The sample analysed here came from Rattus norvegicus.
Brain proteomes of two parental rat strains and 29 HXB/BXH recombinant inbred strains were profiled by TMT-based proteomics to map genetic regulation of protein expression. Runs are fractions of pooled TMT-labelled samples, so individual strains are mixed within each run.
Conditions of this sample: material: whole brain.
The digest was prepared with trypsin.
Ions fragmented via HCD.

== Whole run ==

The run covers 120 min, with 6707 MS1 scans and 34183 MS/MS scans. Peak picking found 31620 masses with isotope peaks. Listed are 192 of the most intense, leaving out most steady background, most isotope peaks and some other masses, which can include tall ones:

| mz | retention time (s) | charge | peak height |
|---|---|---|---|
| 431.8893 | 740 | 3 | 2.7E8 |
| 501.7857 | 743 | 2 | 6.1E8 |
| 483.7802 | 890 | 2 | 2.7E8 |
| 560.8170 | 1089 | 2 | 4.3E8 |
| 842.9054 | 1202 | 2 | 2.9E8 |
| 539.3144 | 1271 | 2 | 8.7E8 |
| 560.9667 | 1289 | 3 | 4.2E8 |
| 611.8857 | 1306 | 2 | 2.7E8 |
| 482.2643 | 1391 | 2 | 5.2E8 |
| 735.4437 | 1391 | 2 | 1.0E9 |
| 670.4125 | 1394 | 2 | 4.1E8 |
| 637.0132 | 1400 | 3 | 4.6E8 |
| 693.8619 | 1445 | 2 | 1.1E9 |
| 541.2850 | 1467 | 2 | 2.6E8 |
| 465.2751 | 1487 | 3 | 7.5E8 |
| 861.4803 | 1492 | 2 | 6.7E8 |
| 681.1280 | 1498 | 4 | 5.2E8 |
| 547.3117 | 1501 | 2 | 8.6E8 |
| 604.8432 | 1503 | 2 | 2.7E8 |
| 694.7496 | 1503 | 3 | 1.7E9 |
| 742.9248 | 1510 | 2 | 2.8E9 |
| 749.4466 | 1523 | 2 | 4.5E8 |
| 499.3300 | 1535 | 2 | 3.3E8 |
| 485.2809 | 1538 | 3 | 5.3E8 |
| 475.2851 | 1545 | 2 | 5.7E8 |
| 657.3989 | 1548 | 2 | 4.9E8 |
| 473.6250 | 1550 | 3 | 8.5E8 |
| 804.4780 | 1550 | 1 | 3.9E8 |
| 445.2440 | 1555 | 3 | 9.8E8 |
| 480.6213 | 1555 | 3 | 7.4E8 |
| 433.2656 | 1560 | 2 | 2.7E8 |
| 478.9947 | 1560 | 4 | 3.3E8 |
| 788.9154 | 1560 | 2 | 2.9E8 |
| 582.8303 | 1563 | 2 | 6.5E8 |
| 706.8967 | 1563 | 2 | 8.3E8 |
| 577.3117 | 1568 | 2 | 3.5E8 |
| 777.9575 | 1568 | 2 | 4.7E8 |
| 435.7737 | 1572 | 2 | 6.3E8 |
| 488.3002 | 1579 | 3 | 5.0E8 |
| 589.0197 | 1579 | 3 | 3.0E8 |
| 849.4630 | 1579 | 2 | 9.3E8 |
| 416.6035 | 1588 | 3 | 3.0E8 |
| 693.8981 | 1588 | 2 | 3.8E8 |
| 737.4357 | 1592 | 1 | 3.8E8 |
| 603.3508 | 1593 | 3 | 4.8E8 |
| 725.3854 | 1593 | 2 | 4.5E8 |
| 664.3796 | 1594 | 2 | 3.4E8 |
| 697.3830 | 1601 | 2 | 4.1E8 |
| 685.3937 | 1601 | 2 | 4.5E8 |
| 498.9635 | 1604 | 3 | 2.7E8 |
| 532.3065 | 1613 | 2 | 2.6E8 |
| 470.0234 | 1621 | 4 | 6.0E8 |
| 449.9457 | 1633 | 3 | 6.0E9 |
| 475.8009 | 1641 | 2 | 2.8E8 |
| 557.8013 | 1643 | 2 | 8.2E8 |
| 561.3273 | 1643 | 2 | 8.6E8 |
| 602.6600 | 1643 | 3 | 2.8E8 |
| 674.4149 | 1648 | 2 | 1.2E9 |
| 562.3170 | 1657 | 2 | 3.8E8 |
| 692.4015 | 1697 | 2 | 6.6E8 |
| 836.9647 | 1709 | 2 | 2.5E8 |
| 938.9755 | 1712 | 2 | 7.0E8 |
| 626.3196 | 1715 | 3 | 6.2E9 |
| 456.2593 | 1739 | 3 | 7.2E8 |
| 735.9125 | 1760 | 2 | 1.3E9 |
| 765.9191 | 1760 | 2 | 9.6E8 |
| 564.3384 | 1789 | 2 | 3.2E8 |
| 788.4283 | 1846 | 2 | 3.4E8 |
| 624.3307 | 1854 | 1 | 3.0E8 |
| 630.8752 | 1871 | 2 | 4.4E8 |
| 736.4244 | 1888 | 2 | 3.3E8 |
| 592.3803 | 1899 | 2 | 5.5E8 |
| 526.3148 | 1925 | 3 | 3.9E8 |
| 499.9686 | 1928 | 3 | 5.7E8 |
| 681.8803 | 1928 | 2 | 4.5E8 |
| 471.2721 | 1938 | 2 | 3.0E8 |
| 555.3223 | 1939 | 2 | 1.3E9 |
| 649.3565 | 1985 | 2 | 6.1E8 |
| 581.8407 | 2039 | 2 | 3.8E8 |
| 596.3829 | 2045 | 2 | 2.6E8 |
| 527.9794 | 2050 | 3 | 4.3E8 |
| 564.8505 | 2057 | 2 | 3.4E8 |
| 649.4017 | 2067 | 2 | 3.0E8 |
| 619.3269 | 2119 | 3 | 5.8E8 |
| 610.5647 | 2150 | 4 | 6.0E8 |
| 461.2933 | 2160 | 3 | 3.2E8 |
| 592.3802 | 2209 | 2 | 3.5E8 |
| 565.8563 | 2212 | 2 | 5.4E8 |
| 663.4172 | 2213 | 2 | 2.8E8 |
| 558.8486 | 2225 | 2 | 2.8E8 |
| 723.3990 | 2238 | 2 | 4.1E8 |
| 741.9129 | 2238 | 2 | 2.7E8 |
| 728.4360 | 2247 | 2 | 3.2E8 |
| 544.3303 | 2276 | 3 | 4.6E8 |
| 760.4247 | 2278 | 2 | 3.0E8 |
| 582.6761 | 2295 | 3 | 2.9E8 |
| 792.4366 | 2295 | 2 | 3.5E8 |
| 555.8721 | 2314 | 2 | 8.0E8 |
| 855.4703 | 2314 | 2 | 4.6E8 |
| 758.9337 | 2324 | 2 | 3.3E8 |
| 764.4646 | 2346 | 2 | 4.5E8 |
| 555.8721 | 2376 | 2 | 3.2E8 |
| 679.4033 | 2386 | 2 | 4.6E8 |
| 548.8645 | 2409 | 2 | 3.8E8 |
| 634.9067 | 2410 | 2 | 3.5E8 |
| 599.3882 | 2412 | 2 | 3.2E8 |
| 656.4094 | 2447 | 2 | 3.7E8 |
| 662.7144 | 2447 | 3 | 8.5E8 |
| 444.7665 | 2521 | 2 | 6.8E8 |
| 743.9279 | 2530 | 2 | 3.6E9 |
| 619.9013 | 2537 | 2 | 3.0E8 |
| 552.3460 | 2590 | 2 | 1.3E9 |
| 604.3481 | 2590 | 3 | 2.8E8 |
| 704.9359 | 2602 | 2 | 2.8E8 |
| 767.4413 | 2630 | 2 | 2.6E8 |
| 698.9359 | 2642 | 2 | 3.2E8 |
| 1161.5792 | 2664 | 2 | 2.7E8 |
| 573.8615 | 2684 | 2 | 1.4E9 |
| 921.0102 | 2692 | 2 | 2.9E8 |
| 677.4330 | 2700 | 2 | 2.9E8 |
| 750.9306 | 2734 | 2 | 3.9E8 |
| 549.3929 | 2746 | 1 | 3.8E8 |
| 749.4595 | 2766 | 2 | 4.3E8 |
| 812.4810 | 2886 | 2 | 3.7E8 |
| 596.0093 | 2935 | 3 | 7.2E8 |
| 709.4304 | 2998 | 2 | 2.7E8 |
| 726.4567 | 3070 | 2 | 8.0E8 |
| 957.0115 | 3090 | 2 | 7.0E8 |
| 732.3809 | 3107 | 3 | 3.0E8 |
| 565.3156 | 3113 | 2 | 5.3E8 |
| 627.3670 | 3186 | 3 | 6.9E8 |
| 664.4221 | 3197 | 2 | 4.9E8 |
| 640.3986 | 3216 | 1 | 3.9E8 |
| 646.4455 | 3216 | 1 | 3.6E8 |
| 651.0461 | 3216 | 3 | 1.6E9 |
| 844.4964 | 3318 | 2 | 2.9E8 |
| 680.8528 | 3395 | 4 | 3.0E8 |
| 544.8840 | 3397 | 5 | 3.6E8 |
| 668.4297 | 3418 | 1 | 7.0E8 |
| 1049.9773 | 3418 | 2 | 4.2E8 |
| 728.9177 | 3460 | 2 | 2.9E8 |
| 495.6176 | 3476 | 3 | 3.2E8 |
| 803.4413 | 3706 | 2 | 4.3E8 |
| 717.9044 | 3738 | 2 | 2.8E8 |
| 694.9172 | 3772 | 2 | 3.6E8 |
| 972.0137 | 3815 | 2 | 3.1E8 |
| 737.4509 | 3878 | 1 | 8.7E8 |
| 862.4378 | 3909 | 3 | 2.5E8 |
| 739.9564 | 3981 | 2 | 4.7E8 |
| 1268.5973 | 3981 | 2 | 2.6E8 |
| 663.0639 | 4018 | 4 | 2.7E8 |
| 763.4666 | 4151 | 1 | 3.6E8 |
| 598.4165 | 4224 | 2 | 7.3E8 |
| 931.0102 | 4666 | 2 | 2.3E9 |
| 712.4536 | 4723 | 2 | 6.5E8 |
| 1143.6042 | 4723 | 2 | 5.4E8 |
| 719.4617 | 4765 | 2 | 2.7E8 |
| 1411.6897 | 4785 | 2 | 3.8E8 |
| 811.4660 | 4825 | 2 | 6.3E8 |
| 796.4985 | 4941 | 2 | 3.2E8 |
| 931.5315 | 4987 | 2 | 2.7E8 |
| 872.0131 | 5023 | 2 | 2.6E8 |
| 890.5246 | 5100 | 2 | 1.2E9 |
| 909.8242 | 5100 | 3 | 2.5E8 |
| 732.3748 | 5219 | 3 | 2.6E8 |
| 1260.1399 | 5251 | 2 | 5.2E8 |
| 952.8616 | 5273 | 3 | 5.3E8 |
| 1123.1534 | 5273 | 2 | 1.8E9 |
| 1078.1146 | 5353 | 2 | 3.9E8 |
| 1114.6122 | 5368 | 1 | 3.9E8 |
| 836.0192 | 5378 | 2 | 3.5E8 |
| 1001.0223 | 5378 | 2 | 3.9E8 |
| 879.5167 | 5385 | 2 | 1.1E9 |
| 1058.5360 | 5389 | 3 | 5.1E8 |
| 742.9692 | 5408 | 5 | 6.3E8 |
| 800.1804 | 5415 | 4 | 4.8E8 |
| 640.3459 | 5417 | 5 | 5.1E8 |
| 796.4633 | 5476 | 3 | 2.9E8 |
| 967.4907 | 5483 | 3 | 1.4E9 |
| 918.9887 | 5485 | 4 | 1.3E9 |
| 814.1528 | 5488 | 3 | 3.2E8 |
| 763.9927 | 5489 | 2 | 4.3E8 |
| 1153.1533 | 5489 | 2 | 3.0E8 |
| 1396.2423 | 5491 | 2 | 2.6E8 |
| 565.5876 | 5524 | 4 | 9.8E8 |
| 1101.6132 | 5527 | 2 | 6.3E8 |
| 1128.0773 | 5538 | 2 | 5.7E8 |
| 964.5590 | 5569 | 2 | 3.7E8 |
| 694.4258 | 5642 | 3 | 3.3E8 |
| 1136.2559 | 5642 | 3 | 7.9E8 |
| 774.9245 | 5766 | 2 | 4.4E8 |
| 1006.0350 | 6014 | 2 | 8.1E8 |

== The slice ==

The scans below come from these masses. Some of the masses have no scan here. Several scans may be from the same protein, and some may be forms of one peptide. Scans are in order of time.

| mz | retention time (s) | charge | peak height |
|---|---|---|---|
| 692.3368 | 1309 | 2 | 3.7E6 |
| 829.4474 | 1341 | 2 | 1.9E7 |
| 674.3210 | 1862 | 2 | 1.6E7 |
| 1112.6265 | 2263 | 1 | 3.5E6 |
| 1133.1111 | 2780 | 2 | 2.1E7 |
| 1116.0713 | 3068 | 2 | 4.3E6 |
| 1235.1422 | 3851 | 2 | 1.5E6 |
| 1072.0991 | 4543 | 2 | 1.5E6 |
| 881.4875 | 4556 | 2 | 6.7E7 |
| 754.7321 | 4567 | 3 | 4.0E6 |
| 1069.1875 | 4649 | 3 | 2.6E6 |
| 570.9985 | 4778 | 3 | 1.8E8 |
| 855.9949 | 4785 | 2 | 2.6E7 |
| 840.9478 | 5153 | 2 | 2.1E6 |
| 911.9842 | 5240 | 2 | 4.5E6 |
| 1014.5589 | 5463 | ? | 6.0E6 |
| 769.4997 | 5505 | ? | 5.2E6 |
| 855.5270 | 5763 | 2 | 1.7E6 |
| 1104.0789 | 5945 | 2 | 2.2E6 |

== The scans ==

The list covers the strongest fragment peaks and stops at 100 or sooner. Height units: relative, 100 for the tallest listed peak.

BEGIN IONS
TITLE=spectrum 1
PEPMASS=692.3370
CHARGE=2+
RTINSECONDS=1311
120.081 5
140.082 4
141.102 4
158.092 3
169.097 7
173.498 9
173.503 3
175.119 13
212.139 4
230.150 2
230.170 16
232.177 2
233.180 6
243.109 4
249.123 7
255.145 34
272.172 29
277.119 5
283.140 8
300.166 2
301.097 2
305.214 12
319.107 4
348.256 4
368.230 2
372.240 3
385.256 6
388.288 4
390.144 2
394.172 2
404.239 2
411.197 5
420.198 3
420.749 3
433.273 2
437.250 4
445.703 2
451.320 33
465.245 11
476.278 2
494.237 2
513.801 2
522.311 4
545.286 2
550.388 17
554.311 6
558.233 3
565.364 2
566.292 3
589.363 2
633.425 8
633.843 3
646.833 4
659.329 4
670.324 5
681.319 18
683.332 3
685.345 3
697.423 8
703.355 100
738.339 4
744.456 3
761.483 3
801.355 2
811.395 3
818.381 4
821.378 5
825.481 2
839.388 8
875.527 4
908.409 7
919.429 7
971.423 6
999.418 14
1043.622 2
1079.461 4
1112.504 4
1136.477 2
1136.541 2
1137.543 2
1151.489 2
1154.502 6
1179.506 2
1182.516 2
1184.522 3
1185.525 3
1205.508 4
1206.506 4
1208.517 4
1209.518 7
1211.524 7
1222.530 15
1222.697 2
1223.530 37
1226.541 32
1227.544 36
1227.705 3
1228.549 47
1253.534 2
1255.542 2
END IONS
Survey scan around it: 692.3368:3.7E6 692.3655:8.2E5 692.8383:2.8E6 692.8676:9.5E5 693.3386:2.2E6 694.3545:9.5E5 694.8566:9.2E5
Ions assigned:
175.119 → y1
272.172 → y2
385.256 → y3
545.286 → y4
703.355 → y6
818.381 → y7
919.429 → y8
465.245 → b1
566.292 → b2
681.319 → b3
738.339 → b4
839.388 → b5
999.418 → b6
1112.504 → b7
158.092 → y1-17
255.145 → y2-17
368.230 → y3-17
685.345 → y6-18
801.355 → y7-17
821.378 → b5-18
437.250 → a1
811.395 → a5
971.423 → a6
683.332 → parent-18(2+)
301.097 → int GTC(+57.02)-18
319.107 → int GTC(+57.02)
305.214 → intact tag
Putative peptide: (+304.21)-C(+57.02)TDGTC(+57.02)IPR
Estimated probability: 99%

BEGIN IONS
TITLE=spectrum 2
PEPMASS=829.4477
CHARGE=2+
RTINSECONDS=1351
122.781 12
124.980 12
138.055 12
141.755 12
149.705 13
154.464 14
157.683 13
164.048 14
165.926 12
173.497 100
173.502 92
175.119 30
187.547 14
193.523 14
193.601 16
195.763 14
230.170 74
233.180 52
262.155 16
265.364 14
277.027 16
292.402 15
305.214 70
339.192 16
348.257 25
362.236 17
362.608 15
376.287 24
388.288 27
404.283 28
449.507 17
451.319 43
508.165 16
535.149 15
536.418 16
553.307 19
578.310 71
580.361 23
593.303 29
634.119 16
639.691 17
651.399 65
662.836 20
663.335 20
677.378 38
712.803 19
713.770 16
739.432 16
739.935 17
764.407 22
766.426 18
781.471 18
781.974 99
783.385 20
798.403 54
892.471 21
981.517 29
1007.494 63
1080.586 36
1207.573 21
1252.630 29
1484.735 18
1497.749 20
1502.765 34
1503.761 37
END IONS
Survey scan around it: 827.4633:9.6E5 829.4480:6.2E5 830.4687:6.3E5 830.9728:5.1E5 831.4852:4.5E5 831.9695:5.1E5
Ions assigned:
451.319 → y1
580.361 → y2
651.399 → y3
766.426 → y4
981.517 → y6
1080.586 → y7
1252.630 → y9
578.310 → b3
677.378 → b4
764.407 → b5
892.471 → b6
1007.494 → b7
1207.573 → b9
305.214 → intact tag
Putative peptide: (+304.21)-TGDVSQDAEK(+304.21)
Estimated probability: 99%

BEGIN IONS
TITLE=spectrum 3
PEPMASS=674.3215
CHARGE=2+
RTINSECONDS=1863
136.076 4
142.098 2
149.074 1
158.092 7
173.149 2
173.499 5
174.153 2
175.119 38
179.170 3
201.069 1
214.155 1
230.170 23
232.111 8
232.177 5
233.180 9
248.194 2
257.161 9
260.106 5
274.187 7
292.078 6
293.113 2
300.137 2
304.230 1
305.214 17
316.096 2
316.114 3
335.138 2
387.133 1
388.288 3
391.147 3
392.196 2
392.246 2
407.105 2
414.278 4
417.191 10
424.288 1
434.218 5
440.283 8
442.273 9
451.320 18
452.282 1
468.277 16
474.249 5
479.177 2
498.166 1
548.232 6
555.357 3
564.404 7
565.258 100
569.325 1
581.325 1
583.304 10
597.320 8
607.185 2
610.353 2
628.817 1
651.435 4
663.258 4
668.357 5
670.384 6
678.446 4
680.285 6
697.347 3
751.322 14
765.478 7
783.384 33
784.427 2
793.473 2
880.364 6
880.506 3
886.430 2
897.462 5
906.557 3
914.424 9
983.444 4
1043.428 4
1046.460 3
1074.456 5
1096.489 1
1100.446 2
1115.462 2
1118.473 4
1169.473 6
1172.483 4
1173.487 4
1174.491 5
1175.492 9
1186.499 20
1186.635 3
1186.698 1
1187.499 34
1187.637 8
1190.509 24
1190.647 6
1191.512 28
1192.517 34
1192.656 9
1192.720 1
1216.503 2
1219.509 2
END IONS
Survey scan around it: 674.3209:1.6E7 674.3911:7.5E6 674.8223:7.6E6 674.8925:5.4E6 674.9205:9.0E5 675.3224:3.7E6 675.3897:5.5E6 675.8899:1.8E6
Ions assigned:
175.119 → y1
274.187 → y2
434.218 → y3
565.258 → y4
680.285 → y5
751.322 → y6
880.364 → y7
468.277 → b1
597.320 → b2
668.357 → b3
783.384 → b4
914.424 → b5
1074.456 → b6
158.092 → y1-17
257.161 → y2-17
417.191 → y3-17
548.232 → y4-17
663.258 → y5-17
440.283 → a1
569.325 → a2
886.430 → a5
1046.460 → a6
232.111 → int C(+57.02)V-28
260.106 → int C(+57.02)V
292.078 → int MC(+57.02)
316.114 → int EAD
391.147 → int MC(+57.02)V
407.105 → int DMC(+57.02)
136.076 → Y immonium
305.214 → intact tag
Putative peptide: (+304.21)-YEADMC(+57.02)VR
Estimated probability: 99%

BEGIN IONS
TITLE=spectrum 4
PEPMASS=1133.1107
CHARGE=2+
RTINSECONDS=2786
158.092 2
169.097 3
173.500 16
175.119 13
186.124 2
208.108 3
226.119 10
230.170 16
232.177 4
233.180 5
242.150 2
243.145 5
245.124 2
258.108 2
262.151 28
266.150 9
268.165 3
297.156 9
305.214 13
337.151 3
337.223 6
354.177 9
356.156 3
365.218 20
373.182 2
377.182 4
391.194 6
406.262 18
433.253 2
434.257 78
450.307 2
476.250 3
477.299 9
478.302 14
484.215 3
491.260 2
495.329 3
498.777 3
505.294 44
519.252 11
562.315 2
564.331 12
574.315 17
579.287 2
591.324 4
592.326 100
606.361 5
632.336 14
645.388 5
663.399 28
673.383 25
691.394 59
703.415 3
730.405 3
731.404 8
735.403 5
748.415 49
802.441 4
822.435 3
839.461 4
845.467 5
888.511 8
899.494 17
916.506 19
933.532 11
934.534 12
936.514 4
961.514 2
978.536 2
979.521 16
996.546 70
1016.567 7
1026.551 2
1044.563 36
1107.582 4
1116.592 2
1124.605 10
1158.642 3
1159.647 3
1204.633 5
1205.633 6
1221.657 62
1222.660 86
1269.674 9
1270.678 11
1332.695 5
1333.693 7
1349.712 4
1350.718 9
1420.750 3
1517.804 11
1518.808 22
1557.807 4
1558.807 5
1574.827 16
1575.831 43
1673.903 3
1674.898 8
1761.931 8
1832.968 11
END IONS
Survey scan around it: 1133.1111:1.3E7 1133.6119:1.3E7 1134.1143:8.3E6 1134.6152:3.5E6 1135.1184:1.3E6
Ions assigned:
175.119 → y1
262.151 → y2
391.194 → y3
519.252 → y4
632.336 → y5
731.404 → y6
802.441 → y7
899.494 → y8
996.546 → y9
498.777 → y9(2+)
1124.605 → y10
1221.657 → y11
1349.712 → y12
1420.750 → y13
1517.804 → y14
1574.827 → y15
1673.903 → y16
434.257 → b1
505.294 → b2
592.326 → b3
691.394 → b4
748.415 → b5
845.467 → b6
916.506 → b7
1044.563 → b8
1269.674 → b10
158.092 → y1-17
245.124 → y2-17
373.182 → y3-18
978.536 → y9-18
979.521 → y9-17
1107.582 → y10-17
1204.633 → y11-17
1332.695 → y12-17
1557.807 → y15-17
574.315 → b3-18
673.383 → b4-18
730.405 → b5-18
1026.551 → b8-18
406.262 → a1
477.299 → a2
564.331 → a3
663.399 → a4
888.511 → a7
1016.567 → a8
169.097 → int PA
226.119 → int QP
242.150 → int IQ
258.108 → int QE
266.150 → int PPA
268.165 → int PAV
297.156 → int PAQ
354.177 → int QPQ
365.218 → int PPAV
478.302 → int PPAVI
491.260 → int PQPPA
606.361 → int PPAVIQ
305.214 → intact tag
1205.633 → y11-17+i
1222.660 → y11+i
1270.678 → b10+i
1333.693 → y12-17+i
1558.807 → y15-17+i
Putative peptide: (+304.21)-EASVGPAQPQPPAVIQESR
Estimated probability: 99%

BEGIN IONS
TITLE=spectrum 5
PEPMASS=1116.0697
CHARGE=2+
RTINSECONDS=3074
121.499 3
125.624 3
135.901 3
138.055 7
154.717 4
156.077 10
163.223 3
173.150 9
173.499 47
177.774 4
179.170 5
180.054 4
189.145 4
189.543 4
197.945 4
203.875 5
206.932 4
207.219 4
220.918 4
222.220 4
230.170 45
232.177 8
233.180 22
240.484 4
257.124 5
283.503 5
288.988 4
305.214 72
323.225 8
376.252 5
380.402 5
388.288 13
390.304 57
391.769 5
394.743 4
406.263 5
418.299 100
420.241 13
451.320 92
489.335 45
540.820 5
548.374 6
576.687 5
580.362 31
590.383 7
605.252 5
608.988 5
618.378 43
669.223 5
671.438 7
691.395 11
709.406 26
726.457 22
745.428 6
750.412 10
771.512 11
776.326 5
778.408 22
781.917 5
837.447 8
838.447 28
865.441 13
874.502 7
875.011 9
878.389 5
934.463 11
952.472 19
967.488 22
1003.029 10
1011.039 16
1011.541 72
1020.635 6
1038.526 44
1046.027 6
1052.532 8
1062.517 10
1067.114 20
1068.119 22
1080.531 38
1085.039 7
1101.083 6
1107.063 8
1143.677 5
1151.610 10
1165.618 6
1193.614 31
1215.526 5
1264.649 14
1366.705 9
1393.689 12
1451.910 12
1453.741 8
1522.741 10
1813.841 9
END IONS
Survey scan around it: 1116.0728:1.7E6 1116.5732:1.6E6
Ions assigned:
451.320 → y1
580.362 → y2
709.406 → y3
838.447 → y4
967.488 → y5
1038.526 → y6
1151.610 → y7
1366.705 → y9
1453.741 → y10
1813.841 → y13
418.299 → b1
489.335 → b2
618.378 → b3
778.408 → b4
865.441 → b5
952.472 → b6
1080.531 → b7
1193.614 → b8
1264.649 → b9
1393.689 → b10
1522.741 → b11
691.395 → y3-18
934.463 → b6-18
1062.517 → b7-18
390.304 → a1
590.383 → a3
750.412 → a4
837.447 → a5
1052.532 → a7
1165.618 → a8
1107.063 → parent-18(2+)
305.214 → intact tag
Putative peptide: (+304.21)-IAEC(+57.02)SSQLAEEEEK(+304.21)
Estimated probability: 99%

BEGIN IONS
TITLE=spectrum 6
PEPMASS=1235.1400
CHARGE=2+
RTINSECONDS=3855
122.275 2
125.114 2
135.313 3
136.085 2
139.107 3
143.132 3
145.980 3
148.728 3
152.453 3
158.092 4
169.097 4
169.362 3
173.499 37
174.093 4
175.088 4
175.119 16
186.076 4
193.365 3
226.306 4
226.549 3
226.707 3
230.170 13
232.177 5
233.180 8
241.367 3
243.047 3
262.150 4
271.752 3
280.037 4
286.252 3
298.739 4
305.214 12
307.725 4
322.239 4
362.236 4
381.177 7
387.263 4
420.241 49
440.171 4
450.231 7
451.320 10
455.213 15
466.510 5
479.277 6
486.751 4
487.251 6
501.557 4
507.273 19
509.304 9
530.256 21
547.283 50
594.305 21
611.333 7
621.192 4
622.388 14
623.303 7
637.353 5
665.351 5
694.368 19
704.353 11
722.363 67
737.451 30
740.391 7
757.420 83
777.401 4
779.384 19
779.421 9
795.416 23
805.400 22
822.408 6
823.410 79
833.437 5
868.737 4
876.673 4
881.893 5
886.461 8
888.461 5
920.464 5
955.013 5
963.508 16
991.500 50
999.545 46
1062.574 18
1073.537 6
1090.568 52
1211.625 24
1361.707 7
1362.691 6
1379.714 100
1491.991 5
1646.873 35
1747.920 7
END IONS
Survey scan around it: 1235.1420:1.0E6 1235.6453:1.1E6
Ions assigned:
175.119 → y1
262.150 → y2
450.231 → y4
547.283 → y5
757.420 → y7
886.461 → y8
999.545 → y9
1211.625 → y11
1379.714 → y13
1646.873 → y16
1747.920 → y17
420.241 → b1
507.273 → b2
594.305 → b3
722.363 → b4
823.410 → b5
920.464 → b6
991.500 → b7
1090.568 → b8
158.092 → y1-17
530.256 → y5-17
740.391 → y7-17
1361.707 → y13-18
1362.691 → y13-17
704.353 → b4-18
805.400 → b5-18
1073.537 → b8-17
479.277 → a2
694.368 → a4
795.416 → a5
963.508 → a7
1062.574 → a8
169.097 → int PA
381.177 → int PAPD
455.213 → int PDLE
623.303 → int PAPDLE
665.351 → int PDLEPI
305.214 → intact tag
Putative peptide: (+304.21)-DSSQTPAVPAPDLEPIPSTSR
Estimated probability: 99%

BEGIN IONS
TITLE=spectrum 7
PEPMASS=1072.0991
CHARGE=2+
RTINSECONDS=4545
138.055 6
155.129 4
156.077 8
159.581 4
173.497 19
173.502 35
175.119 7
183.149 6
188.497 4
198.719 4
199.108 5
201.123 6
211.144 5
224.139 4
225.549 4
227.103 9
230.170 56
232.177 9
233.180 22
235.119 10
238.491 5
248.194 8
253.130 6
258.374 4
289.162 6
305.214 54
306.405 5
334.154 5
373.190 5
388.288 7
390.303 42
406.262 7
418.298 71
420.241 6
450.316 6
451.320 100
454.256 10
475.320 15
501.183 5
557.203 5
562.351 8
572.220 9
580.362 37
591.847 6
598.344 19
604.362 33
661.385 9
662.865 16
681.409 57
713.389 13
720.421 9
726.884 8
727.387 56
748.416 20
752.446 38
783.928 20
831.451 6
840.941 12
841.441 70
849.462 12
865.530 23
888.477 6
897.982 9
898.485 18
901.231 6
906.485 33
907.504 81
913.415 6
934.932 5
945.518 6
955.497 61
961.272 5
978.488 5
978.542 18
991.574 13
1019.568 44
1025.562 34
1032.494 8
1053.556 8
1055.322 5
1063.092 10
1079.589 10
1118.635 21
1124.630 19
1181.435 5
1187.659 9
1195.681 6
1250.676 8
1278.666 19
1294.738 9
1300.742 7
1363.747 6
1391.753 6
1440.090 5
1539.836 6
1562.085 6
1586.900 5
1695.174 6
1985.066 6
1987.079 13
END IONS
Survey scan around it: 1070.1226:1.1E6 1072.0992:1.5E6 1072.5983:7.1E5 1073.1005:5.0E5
Ions assigned:
451.320 → y1
580.362 → y2
681.409 → y3
752.446 → y4
865.530 → y5
1025.562 → y6
1124.630 → y7
1294.738 → y9
1539.836 → y12
418.298 → b1
475.320 → b2
604.362 → b3
661.385 → b4
748.416 → b5
849.462 → b6
906.485 → b7
1019.568 → b8
1118.635 → b9
1278.666 → b10
1391.753 → b11
562.351 → y2-18
831.451 → b6-18
888.477 → b7-18
390.303 → a1
720.421 → a5
991.574 → a8
1250.676 → a10
1063.092 → parent-18(2+)
373.190 → int IVC(+57.02)
305.214 → intact tag
Putative peptide: (+304.21)-IGEGSTGIVC(+57.02)IATEK(+304.21)
Estimated probability: 99%

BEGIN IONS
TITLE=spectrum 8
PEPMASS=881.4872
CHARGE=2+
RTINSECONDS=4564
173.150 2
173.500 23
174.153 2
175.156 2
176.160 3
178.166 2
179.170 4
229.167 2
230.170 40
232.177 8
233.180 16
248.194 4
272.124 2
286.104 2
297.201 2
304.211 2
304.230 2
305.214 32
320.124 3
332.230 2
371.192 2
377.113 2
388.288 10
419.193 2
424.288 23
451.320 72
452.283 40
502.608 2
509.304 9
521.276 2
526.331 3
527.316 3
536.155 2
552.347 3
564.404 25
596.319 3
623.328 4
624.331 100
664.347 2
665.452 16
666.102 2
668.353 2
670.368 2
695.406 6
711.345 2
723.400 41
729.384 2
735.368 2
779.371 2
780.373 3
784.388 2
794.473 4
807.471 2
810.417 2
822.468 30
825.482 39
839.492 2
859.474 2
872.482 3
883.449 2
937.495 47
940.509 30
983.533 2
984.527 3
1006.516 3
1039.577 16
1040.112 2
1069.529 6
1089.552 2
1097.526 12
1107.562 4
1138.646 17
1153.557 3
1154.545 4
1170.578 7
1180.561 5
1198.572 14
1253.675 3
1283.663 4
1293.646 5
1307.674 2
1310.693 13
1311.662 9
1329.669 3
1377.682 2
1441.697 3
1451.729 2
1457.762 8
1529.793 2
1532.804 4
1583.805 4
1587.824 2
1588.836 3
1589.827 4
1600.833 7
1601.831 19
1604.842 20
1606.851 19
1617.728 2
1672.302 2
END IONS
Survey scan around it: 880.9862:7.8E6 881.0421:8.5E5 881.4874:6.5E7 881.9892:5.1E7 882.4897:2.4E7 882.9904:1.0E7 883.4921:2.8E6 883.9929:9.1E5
Ions assigned:
451.320 → y1
564.404 → y2
665.452 → y3
825.482 → y4
940.509 → y5
1039.577 → y6
1138.646 → y7
1253.675 → y8
1310.693 → y9
452.283 → b1
509.304 → b2
624.331 → b3
723.400 → b4
822.468 → b5
937.495 → b6
1097.526 → b7
1198.572 → b8
1311.662 → b9
807.471 → y4-18
1180.561 → b8-18
1293.646 → b9-18
424.288 → a1
695.406 → a4
794.473 → a5
1069.529 → a7
1170.578 → a8
1283.663 → a9
872.482 → parent-18(2+)
272.124 → int GDV
371.192 → int GDVV
377.113 → int DC(+57.02)T
305.214 → intact tag
Putative peptide: (+304.21)-FGDVVDC(+57.02)TLK(+304.21)
Estimated probability: 99%

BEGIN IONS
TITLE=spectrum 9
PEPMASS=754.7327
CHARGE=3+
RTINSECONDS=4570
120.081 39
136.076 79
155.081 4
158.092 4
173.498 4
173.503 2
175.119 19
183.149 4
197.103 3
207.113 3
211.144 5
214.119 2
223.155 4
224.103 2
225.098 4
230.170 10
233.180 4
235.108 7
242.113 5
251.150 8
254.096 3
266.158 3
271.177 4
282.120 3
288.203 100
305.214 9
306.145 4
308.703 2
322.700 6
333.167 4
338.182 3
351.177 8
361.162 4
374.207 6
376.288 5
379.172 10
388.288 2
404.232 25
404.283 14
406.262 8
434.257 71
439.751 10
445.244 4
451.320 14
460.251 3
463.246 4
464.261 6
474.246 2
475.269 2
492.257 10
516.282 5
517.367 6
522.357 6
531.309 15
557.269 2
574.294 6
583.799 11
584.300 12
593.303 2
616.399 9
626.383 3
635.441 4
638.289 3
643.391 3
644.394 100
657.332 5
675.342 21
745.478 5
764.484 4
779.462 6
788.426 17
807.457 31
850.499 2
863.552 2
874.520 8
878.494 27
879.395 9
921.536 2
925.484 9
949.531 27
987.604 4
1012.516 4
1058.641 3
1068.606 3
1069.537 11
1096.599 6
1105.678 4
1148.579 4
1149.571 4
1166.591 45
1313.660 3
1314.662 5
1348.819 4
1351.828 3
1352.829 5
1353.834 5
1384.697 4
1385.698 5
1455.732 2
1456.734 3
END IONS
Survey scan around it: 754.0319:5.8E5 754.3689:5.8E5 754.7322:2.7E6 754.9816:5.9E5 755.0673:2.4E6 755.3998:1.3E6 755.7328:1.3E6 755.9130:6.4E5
Ions assigned:
175.119 → y1
288.203 → y2
460.251 → y4
574.294 → y5
675.342 → y6
788.426 → y7
925.484 → y8
463.246 → y8(2+)
1012.516 → y9
1069.537 → y10
1166.591 → y11
583.799 → y11(2+)
1313.660 → y12
657.332 → y12(2+)
1384.697 → y13
1455.732 → y14
434.257 → b1
531.309 → b2
644.394 → b3
807.457 → b4
878.494 → b5
949.531 → b6
1096.599 → b7
158.092 → y1-17
271.177 → y2-17
557.269 → y5-17
1148.579 → y11-18
1149.571 → y11-17
626.383 → b3-18
406.262 → a1
616.399 → a3
779.462 → a4
850.499 → a5
921.536 → a6
1068.606 → a7
155.081 → int PG
183.149 → int PL-28
197.103 → int SH-28
207.113 → int YA-28
211.144 → int PL
223.155 → int HL-28
224.103 → int PGS-18
225.098 → int SH
235.108 → int YA
242.113 → int PGS
251.150 → int HL
282.120 → int GSH
306.145 → int YAA
338.182 → int SHL
374.207 → int PLY
379.172 → int PGSH
445.244 → int PLYA
492.257 → int PGSHL
516.282 → int PLYAA
593.303 → int PGSHLT
120.081 → F immonium
136.076 → Y immonium
305.214 → intact tag
584.300 → y11(2+)+i
1314.662 → y12+i
1385.698 → y13+i
1456.734 → y14+i
Putative peptide: (+304.21)-EPLYAAFPGSHLTNGDLR
Estimated probability: 99%
Probably co-isolated: (+304.21)-VIEVELAK(+304.21) (2+), giving y1 451.320, b2 517.367, y2 522.357, y3 635.441, b4 745.478, y4 764.484, y5 863.552, b5 874.520, b6 987.604, b7 1058.641, y7 1105.678

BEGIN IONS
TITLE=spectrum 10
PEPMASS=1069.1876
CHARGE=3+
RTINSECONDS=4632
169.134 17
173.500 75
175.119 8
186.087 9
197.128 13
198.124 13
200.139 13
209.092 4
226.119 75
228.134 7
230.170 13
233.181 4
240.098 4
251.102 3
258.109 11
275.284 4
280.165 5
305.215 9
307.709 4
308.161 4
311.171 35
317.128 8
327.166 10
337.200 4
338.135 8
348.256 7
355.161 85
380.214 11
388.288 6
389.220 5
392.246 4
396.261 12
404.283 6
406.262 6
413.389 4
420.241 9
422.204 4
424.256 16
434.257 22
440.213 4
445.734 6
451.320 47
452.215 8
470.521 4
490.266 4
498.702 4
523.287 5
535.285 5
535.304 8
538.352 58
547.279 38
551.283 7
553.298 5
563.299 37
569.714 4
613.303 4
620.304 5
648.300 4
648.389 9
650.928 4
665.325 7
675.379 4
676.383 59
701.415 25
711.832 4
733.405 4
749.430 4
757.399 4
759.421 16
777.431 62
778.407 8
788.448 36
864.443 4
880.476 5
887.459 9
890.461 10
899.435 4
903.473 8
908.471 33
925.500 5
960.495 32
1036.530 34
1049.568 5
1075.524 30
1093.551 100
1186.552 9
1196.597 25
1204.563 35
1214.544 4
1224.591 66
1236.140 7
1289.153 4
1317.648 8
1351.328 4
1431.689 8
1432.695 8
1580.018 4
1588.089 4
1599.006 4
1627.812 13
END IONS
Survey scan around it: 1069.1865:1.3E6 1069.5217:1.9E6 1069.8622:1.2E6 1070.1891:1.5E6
Ions assigned:
451.320 → y1
538.352 → y2
701.415 → y3
788.448 → y4
903.473 → y5
960.495 → y6
1075.524 → y7
1204.563 → y8
1317.648 → y9
1431.689 → y10
1627.812 → y12
434.257 → b1
563.299 → b2
676.383 → b3
777.431 → b4
908.471 → b5
1036.530 → b6
1093.551 → b7
1224.591 → b8
1186.552 → y8-18
759.421 → b4-18
890.461 → b5-18
406.262 → a1
535.304 → a2
648.389 → a3
749.430 → a4
880.476 → a5
1196.597 → a8
169.134 → int PV-28
186.087 → int QG
197.128 → int PV
198.124 → int PQ-28
200.139 → int NI-28
226.119 → int PQ
228.134 → int NI
240.098 → int QE-18
251.102 → int SY
258.109 → int QE
311.171 → int PVN
317.128 → int MQG
338.135 → int SYS
355.161 → int PQE
424.256 → int PVNI
440.213 → int EPVN
452.215 → int PQEP
551.283 → int PQEPV
553.298 → int PVNIE
665.325 → int PQEPVN
305.215 → intact tag
1432.695 → y10+i
Putative peptide: (+304.21)-EEITMQGMPQEPVNIEDGDSYSK(+304.21)
Estimated probability: 99%

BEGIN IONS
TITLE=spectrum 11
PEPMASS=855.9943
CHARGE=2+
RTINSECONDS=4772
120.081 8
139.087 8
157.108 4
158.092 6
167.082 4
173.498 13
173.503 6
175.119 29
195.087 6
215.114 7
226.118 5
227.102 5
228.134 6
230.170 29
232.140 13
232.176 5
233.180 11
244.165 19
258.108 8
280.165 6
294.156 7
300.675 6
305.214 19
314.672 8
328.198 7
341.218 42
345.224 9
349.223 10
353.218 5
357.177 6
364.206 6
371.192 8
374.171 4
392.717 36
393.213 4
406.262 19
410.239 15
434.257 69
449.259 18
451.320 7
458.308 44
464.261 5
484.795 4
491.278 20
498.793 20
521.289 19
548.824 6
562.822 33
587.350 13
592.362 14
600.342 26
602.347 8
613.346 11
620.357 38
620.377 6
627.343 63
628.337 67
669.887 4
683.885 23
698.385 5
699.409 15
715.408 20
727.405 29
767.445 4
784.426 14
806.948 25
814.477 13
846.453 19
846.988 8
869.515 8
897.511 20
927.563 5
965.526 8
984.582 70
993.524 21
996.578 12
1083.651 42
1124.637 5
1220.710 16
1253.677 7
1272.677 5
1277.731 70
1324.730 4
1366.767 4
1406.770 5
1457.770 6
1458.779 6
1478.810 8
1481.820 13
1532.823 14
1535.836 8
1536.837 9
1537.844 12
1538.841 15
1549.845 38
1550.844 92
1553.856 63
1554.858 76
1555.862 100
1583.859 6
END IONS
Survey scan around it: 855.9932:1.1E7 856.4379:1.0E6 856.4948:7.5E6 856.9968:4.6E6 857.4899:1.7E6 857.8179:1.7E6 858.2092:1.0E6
Ions assigned:
175.119 → y1
232.140 → y2
345.224 → y3
458.308 → y4
587.350 → y5
715.408 → y6
814.477 → y7
927.563 → y8
984.582 → y9
1083.651 → y10
1220.710 → y11
1277.731 → y12
434.257 → b1
491.278 → b2
628.337 → b3
727.405 → b4
784.426 → b5
897.511 → b6
449.259 → b6(2+)
996.578 → b7
498.793 → b7(2+)
1124.637 → b8
562.822 → b8(2+)
1253.677 → b9
627.343 → b9(2+)
1366.767 → b10
683.885 → b10(2+)
157.108 → y1-18
158.092 → y1-17
215.114 → y2-17
328.198 → y3-17
698.385 → y6-17
602.347 → y11-17(2+)
406.262 → a1
600.342 → a3
699.409 → a4
869.515 → a6
846.988 → parent-18(2+)
195.087 → int GH
228.134 → int VQ
258.108 → int QE
294.156 → int GHV
341.218 → int LVQ
357.177 → int VQE
371.192 → int QEL
305.214 → intact tag
Putative peptide: (+304.21)-EGHVGLVQELLGR
Estimated probability: 99%

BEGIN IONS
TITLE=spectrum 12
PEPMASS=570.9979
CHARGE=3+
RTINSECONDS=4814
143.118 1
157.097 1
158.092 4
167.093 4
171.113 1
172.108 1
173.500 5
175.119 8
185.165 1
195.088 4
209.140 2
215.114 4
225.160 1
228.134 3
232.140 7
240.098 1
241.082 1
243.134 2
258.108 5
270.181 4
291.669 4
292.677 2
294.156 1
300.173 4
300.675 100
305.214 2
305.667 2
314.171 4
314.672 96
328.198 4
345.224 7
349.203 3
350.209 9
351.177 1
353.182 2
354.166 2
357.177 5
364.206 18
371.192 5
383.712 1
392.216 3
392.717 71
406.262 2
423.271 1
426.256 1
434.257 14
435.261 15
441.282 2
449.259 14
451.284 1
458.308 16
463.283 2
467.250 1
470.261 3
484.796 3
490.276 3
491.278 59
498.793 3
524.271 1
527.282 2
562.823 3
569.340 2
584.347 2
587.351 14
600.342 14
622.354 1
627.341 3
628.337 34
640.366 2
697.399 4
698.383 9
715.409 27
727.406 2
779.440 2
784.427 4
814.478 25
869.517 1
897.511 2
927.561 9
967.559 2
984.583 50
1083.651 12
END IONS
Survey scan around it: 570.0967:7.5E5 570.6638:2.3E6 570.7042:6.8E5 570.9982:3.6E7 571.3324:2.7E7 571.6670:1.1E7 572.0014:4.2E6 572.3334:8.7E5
Same neutral mass as scan 11, in a different charge state. The peaks in common include that scan's y3, y4, y5, y6, y7, y8, y9 and y10.
Ions assigned:
175.119 → y1
232.140 → y2
345.224 → y3
458.308 → y4
587.351 → y5
715.409 → y6
814.478 → y7
927.561 → y8
984.583 → y9
1083.651 → y10
434.257 → b1
491.278 → b2
628.337 → b3
314.672 → b3(2+)
727.406 → b4
364.206 → b4(2+)
784.427 → b5
392.717 → b5(2+)
897.511 → b6
449.259 → b6(2+)
498.793 → b7(2+)
562.823 → b8(2+)
627.341 → b9(2+)
158.092 → y1-17
215.114 → y2-17
328.198 → y3-17
441.282 → y4-17
569.340 → y5-18
697.399 → y6-18
698.383 → y6-17
349.203 → y6-18(2+)
967.559 → y9-17
305.667 → b3-18(2+)
383.712 → b5-18(2+)
406.262 → a1
463.283 → a2
600.342 → a3
869.517 → a6
143.118 → int GL-28
157.097 → int VG
167.093 → int GH-28
171.113 → int GL
195.088 → int GH
228.134 → int VQ
240.098 → int QE-18
243.134 → int EL
258.108 → int QE
270.181 → int VGL
294.156 → int GHV
351.177 → int GHVG
353.182 → int QEL-18
357.177 → int VQE
371.192 → int QEL
470.261 → int LVQE
305.214 → intact tag
Putative peptide: (+304.21)-EGHVGLVQELLGR
Estimated probability: 99%

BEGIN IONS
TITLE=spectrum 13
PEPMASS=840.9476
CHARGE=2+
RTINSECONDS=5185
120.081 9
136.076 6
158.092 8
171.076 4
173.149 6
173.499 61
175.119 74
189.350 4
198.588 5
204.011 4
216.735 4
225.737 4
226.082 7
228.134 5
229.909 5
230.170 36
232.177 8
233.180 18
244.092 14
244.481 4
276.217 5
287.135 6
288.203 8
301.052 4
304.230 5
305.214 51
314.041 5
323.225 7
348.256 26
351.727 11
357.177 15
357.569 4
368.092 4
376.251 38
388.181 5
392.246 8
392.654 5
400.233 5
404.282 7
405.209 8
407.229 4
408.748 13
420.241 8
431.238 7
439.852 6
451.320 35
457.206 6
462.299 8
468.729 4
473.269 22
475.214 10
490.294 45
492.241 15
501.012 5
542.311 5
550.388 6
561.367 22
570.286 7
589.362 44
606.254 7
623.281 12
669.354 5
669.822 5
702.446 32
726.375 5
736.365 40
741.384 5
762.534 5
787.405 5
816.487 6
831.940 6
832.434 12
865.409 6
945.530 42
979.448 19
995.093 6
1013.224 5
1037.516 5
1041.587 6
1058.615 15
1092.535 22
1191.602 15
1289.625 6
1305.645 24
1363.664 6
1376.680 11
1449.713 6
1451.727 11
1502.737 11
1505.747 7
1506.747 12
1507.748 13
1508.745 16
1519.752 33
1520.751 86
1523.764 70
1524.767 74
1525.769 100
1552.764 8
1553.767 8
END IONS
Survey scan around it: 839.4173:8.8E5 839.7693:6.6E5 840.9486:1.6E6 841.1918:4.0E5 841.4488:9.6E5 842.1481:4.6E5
Ions assigned:
175.119 → y1
405.209 → y3
492.241 → y4
623.281 → y5
736.365 → y6
865.409 → y7
979.448 → y8
1092.535 → y9
1191.602 → y10
1305.645 → y11
376.251 → b1
490.294 → b2
589.362 → b3
702.446 → b4
816.487 → b5
945.530 → b6
1058.615 → b7
158.092 → y1-17
287.135 → y2-17
388.181 → y3-17
475.214 → y4-17
606.254 → y5-17
473.269 → b2-17
1041.587 → b7-17
348.256 → a1
462.299 → a2
561.367 → a3
831.940 → parent-18(2+)
832.434 → parent-17(2+)
357.177 → int INE
305.214 → intact tag
Putative peptide: (+304.21)-ANVINEIMSTER
Estimated probability: 99%

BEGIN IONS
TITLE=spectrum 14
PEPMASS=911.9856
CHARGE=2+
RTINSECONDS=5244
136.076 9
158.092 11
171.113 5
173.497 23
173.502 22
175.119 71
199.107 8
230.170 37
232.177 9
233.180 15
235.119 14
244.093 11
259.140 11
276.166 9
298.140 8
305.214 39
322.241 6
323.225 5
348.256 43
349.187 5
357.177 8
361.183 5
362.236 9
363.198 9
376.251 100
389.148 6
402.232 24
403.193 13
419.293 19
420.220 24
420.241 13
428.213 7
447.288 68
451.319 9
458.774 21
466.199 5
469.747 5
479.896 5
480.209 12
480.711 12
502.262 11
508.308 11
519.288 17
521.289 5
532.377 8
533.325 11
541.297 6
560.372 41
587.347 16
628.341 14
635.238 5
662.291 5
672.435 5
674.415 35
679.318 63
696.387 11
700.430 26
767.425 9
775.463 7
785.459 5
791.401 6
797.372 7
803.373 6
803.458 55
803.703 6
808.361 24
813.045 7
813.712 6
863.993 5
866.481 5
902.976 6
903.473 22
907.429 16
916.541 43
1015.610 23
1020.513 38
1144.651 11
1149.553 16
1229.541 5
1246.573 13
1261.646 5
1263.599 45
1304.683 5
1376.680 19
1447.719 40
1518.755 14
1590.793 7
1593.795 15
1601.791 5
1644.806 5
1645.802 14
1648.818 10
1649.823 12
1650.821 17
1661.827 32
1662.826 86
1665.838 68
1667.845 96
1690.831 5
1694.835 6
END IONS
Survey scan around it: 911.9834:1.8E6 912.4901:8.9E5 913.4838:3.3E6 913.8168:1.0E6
Ions assigned:
175.119 → y1
276.166 → y2
363.198 → y3
420.220 → y4
519.288 → y5
679.318 → y6
808.361 → y7
907.429 → y8
1020.513 → y9
1149.553 → y10
1263.599 → y11
1376.680 → y12
1447.719 → y13
376.251 → b1
447.288 → b2
560.372 → b3
674.415 → b4
803.458 → b5
916.541 → b6
1015.610 → b7
1144.651 → b8
1304.683 → b9
158.092 → y1-17
259.140 → y2-17
403.193 → y4-17
502.262 → y5-17
662.291 → y6-17
1246.573 → y11-17
348.256 → a1
419.293 → a2
532.377 → a3
775.463 → a5
902.976 → parent-18(2+)
903.473 → parent-17(2+)
244.093 → int NE
357.177 → int LNE
389.148 → int VEC(+57.02)
428.213 → int ALNE
305.214 → intact tag
Putative peptide: (+304.21)-AALNELVEC(+57.02)VGSTR
Estimated probability: 99%

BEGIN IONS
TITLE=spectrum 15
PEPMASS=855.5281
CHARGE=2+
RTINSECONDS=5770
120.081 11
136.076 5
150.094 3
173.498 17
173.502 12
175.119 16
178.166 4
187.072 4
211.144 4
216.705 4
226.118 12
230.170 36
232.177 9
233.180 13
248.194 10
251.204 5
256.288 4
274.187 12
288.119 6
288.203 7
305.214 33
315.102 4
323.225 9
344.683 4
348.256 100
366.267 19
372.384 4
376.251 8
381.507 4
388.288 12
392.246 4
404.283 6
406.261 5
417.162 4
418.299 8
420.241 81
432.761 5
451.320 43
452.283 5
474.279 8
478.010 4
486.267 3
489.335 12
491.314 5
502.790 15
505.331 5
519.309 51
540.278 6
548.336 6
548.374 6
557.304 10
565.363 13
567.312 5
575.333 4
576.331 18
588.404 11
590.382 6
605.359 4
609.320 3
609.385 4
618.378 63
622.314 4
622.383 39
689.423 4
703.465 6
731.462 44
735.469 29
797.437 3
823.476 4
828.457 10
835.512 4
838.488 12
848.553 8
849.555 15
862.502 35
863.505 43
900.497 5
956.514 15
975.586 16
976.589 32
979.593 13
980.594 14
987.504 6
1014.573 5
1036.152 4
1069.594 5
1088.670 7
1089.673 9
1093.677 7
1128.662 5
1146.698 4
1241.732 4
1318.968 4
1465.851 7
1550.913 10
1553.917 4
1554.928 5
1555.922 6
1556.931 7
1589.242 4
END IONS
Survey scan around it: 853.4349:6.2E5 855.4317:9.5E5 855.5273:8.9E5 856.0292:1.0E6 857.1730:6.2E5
Ions assigned:
451.320 → y1
565.363 → y2
622.383 → y3
735.469 → y4
848.553 → y5
979.593 → y6
420.241 → b1
519.309 → b2
618.378 → b3
731.462 → b4
862.502 → b5
975.586 → b6
1088.670 → b7
548.336 → y2-17
605.359 → y3-17
1241.732 → b9-18
392.246 → a1
491.314 → a2
590.382 → a3
703.465 → a4
305.214 → intact tag
980.594 → y6+i
1089.673 → b7+i
Putative peptide: (+304.21)-DVVIMLLGNK(+304.21)
Estimated probability: 50%
Other candidates: (+304.21)-DVVLMLLGNK(+304.21) (50%)

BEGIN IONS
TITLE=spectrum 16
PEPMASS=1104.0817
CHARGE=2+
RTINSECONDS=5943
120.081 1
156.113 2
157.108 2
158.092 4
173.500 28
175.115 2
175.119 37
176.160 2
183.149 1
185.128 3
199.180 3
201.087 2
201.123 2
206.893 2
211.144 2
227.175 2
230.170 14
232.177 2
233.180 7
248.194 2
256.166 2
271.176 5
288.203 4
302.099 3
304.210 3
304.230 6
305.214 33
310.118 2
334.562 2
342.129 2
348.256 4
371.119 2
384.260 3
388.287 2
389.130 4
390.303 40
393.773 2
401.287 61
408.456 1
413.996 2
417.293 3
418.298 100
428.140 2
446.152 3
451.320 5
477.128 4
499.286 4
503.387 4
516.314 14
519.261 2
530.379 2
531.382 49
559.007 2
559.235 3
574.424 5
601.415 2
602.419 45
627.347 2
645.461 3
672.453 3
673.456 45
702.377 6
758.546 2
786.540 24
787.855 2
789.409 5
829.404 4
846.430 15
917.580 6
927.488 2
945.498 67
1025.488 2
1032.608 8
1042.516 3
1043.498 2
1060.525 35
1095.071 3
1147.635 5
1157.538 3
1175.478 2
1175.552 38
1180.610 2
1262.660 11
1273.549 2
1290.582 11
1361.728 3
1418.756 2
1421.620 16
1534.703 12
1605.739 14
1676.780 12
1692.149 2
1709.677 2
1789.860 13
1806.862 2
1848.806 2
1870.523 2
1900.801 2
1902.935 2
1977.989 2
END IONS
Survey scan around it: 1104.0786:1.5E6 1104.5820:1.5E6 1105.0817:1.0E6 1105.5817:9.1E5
Ions assigned:
175.119 → y1
288.203 → y2
401.287 → y3
516.314 → y4
702.377 → y6
789.409 → y7
846.430 → y8
945.498 → y9
1060.525 → y10
1175.552 → y11
1290.582 → y12
1421.620 → y13
1534.703 → y14
1605.739 → y15
1676.780 → y16
1789.860 → y17
418.298 → b1
531.382 → b2
602.419 → b3
673.456 → b4
786.540 → b5
917.580 → b6
1032.608 → b7
1147.635 → b8
1262.660 → b9
1361.728 → b10
1418.756 → b11
1806.862 → b15
157.108 → y1-18
158.092 → y1-17
271.176 → y2-17
384.260 → y3-17
499.286 → y4-17
627.347 → y5-18
829.404 → y8-17
927.488 → y9-18
1042.516 → y10-18
1043.498 → y10-17
1157.538 → y11-18
1273.549 → y12-17
390.303 → a1
503.387 → a2
574.424 → a3
645.461 → a4
758.546 → a5
1095.071 → parent-18(2+)
185.128 → int LA
199.180 → int LL-28
227.175 → int LL
256.166 → int LAA
302.099 → int GED
389.130 → int SGED
477.128 → int MDDD
305.214 → intact tag
Putative peptide: (+304.21)-LLAALMDDDVGSGEDLLR
Estimated probability: 99%

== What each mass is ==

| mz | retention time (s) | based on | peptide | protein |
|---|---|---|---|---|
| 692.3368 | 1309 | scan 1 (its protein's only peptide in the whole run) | (+304.21)-C(+57.02)TDGTC(+57.02)IPR | Lrp1b (rests on one peptide) |
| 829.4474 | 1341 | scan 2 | (+304.21)-TGDVSQDAEK(+304.21) | Afm |
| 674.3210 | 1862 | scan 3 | (+304.21)-YEADMC(+57.02)VR | Agpat3 |
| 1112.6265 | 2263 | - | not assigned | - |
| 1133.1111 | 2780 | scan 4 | (+304.21)-EASVGPAQPQPPAVIQESR | Ogdhl |
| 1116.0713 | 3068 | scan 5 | (+304.21)-IAEC(+57.02)SSQLAEEEEK(+304.21) | Myh10 |
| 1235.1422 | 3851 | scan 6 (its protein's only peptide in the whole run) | (+304.21)-DSSQTPAVPAPDLEPIPSTSR | Mpdz (rests on one peptide) |
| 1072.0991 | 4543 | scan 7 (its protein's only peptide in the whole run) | (+304.21)-IGEGSTGIVC(+57.02)IATEK(+304.21) | Pak5 (rests on one peptide) |
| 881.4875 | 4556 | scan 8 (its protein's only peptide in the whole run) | (+304.21)-FGDVVDC(+57.02)TLK(+304.21) | Hnrnpd (rests on one peptide) |
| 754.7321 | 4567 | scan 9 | (+304.21)-EPLYAAFPGSHLTNGDLR | Srcin1 |
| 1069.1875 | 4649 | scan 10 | (+304.21)-EEITMQGMPQEPVNIEDGDSYSK(+304.21) | Ank2 |
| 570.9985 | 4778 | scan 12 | (+304.21)-EGHVGLVQELLGR | Ank2 |
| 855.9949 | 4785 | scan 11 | (+304.21)-EGHVGLVQELLGR | Ank2 |
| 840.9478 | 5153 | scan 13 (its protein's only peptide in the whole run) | (+304.21)-ANVINEIMSTER | Arhgef9 (rests on one peptide) |
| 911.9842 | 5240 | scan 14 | (+304.21)-AALNELVEC(+57.02)VGSTR | Ppp2r5b |
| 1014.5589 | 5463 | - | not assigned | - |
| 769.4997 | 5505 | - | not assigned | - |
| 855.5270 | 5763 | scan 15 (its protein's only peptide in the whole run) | (+304.21)-DVVIMLLGNK(+304.21) (I or L uncertain) | Rab26 (rests on one peptide) |
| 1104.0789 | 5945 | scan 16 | (+304.21)-LLAALMDDDVGSGEDLLR | Tln2 |

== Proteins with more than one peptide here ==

- Scans 10, 11 and 12: 2 peptides of Ankyrin 2 (Ank2, A0A0G2KAS9). These scans cover residues 89-101 and 3911-3933 of its 4013 residues.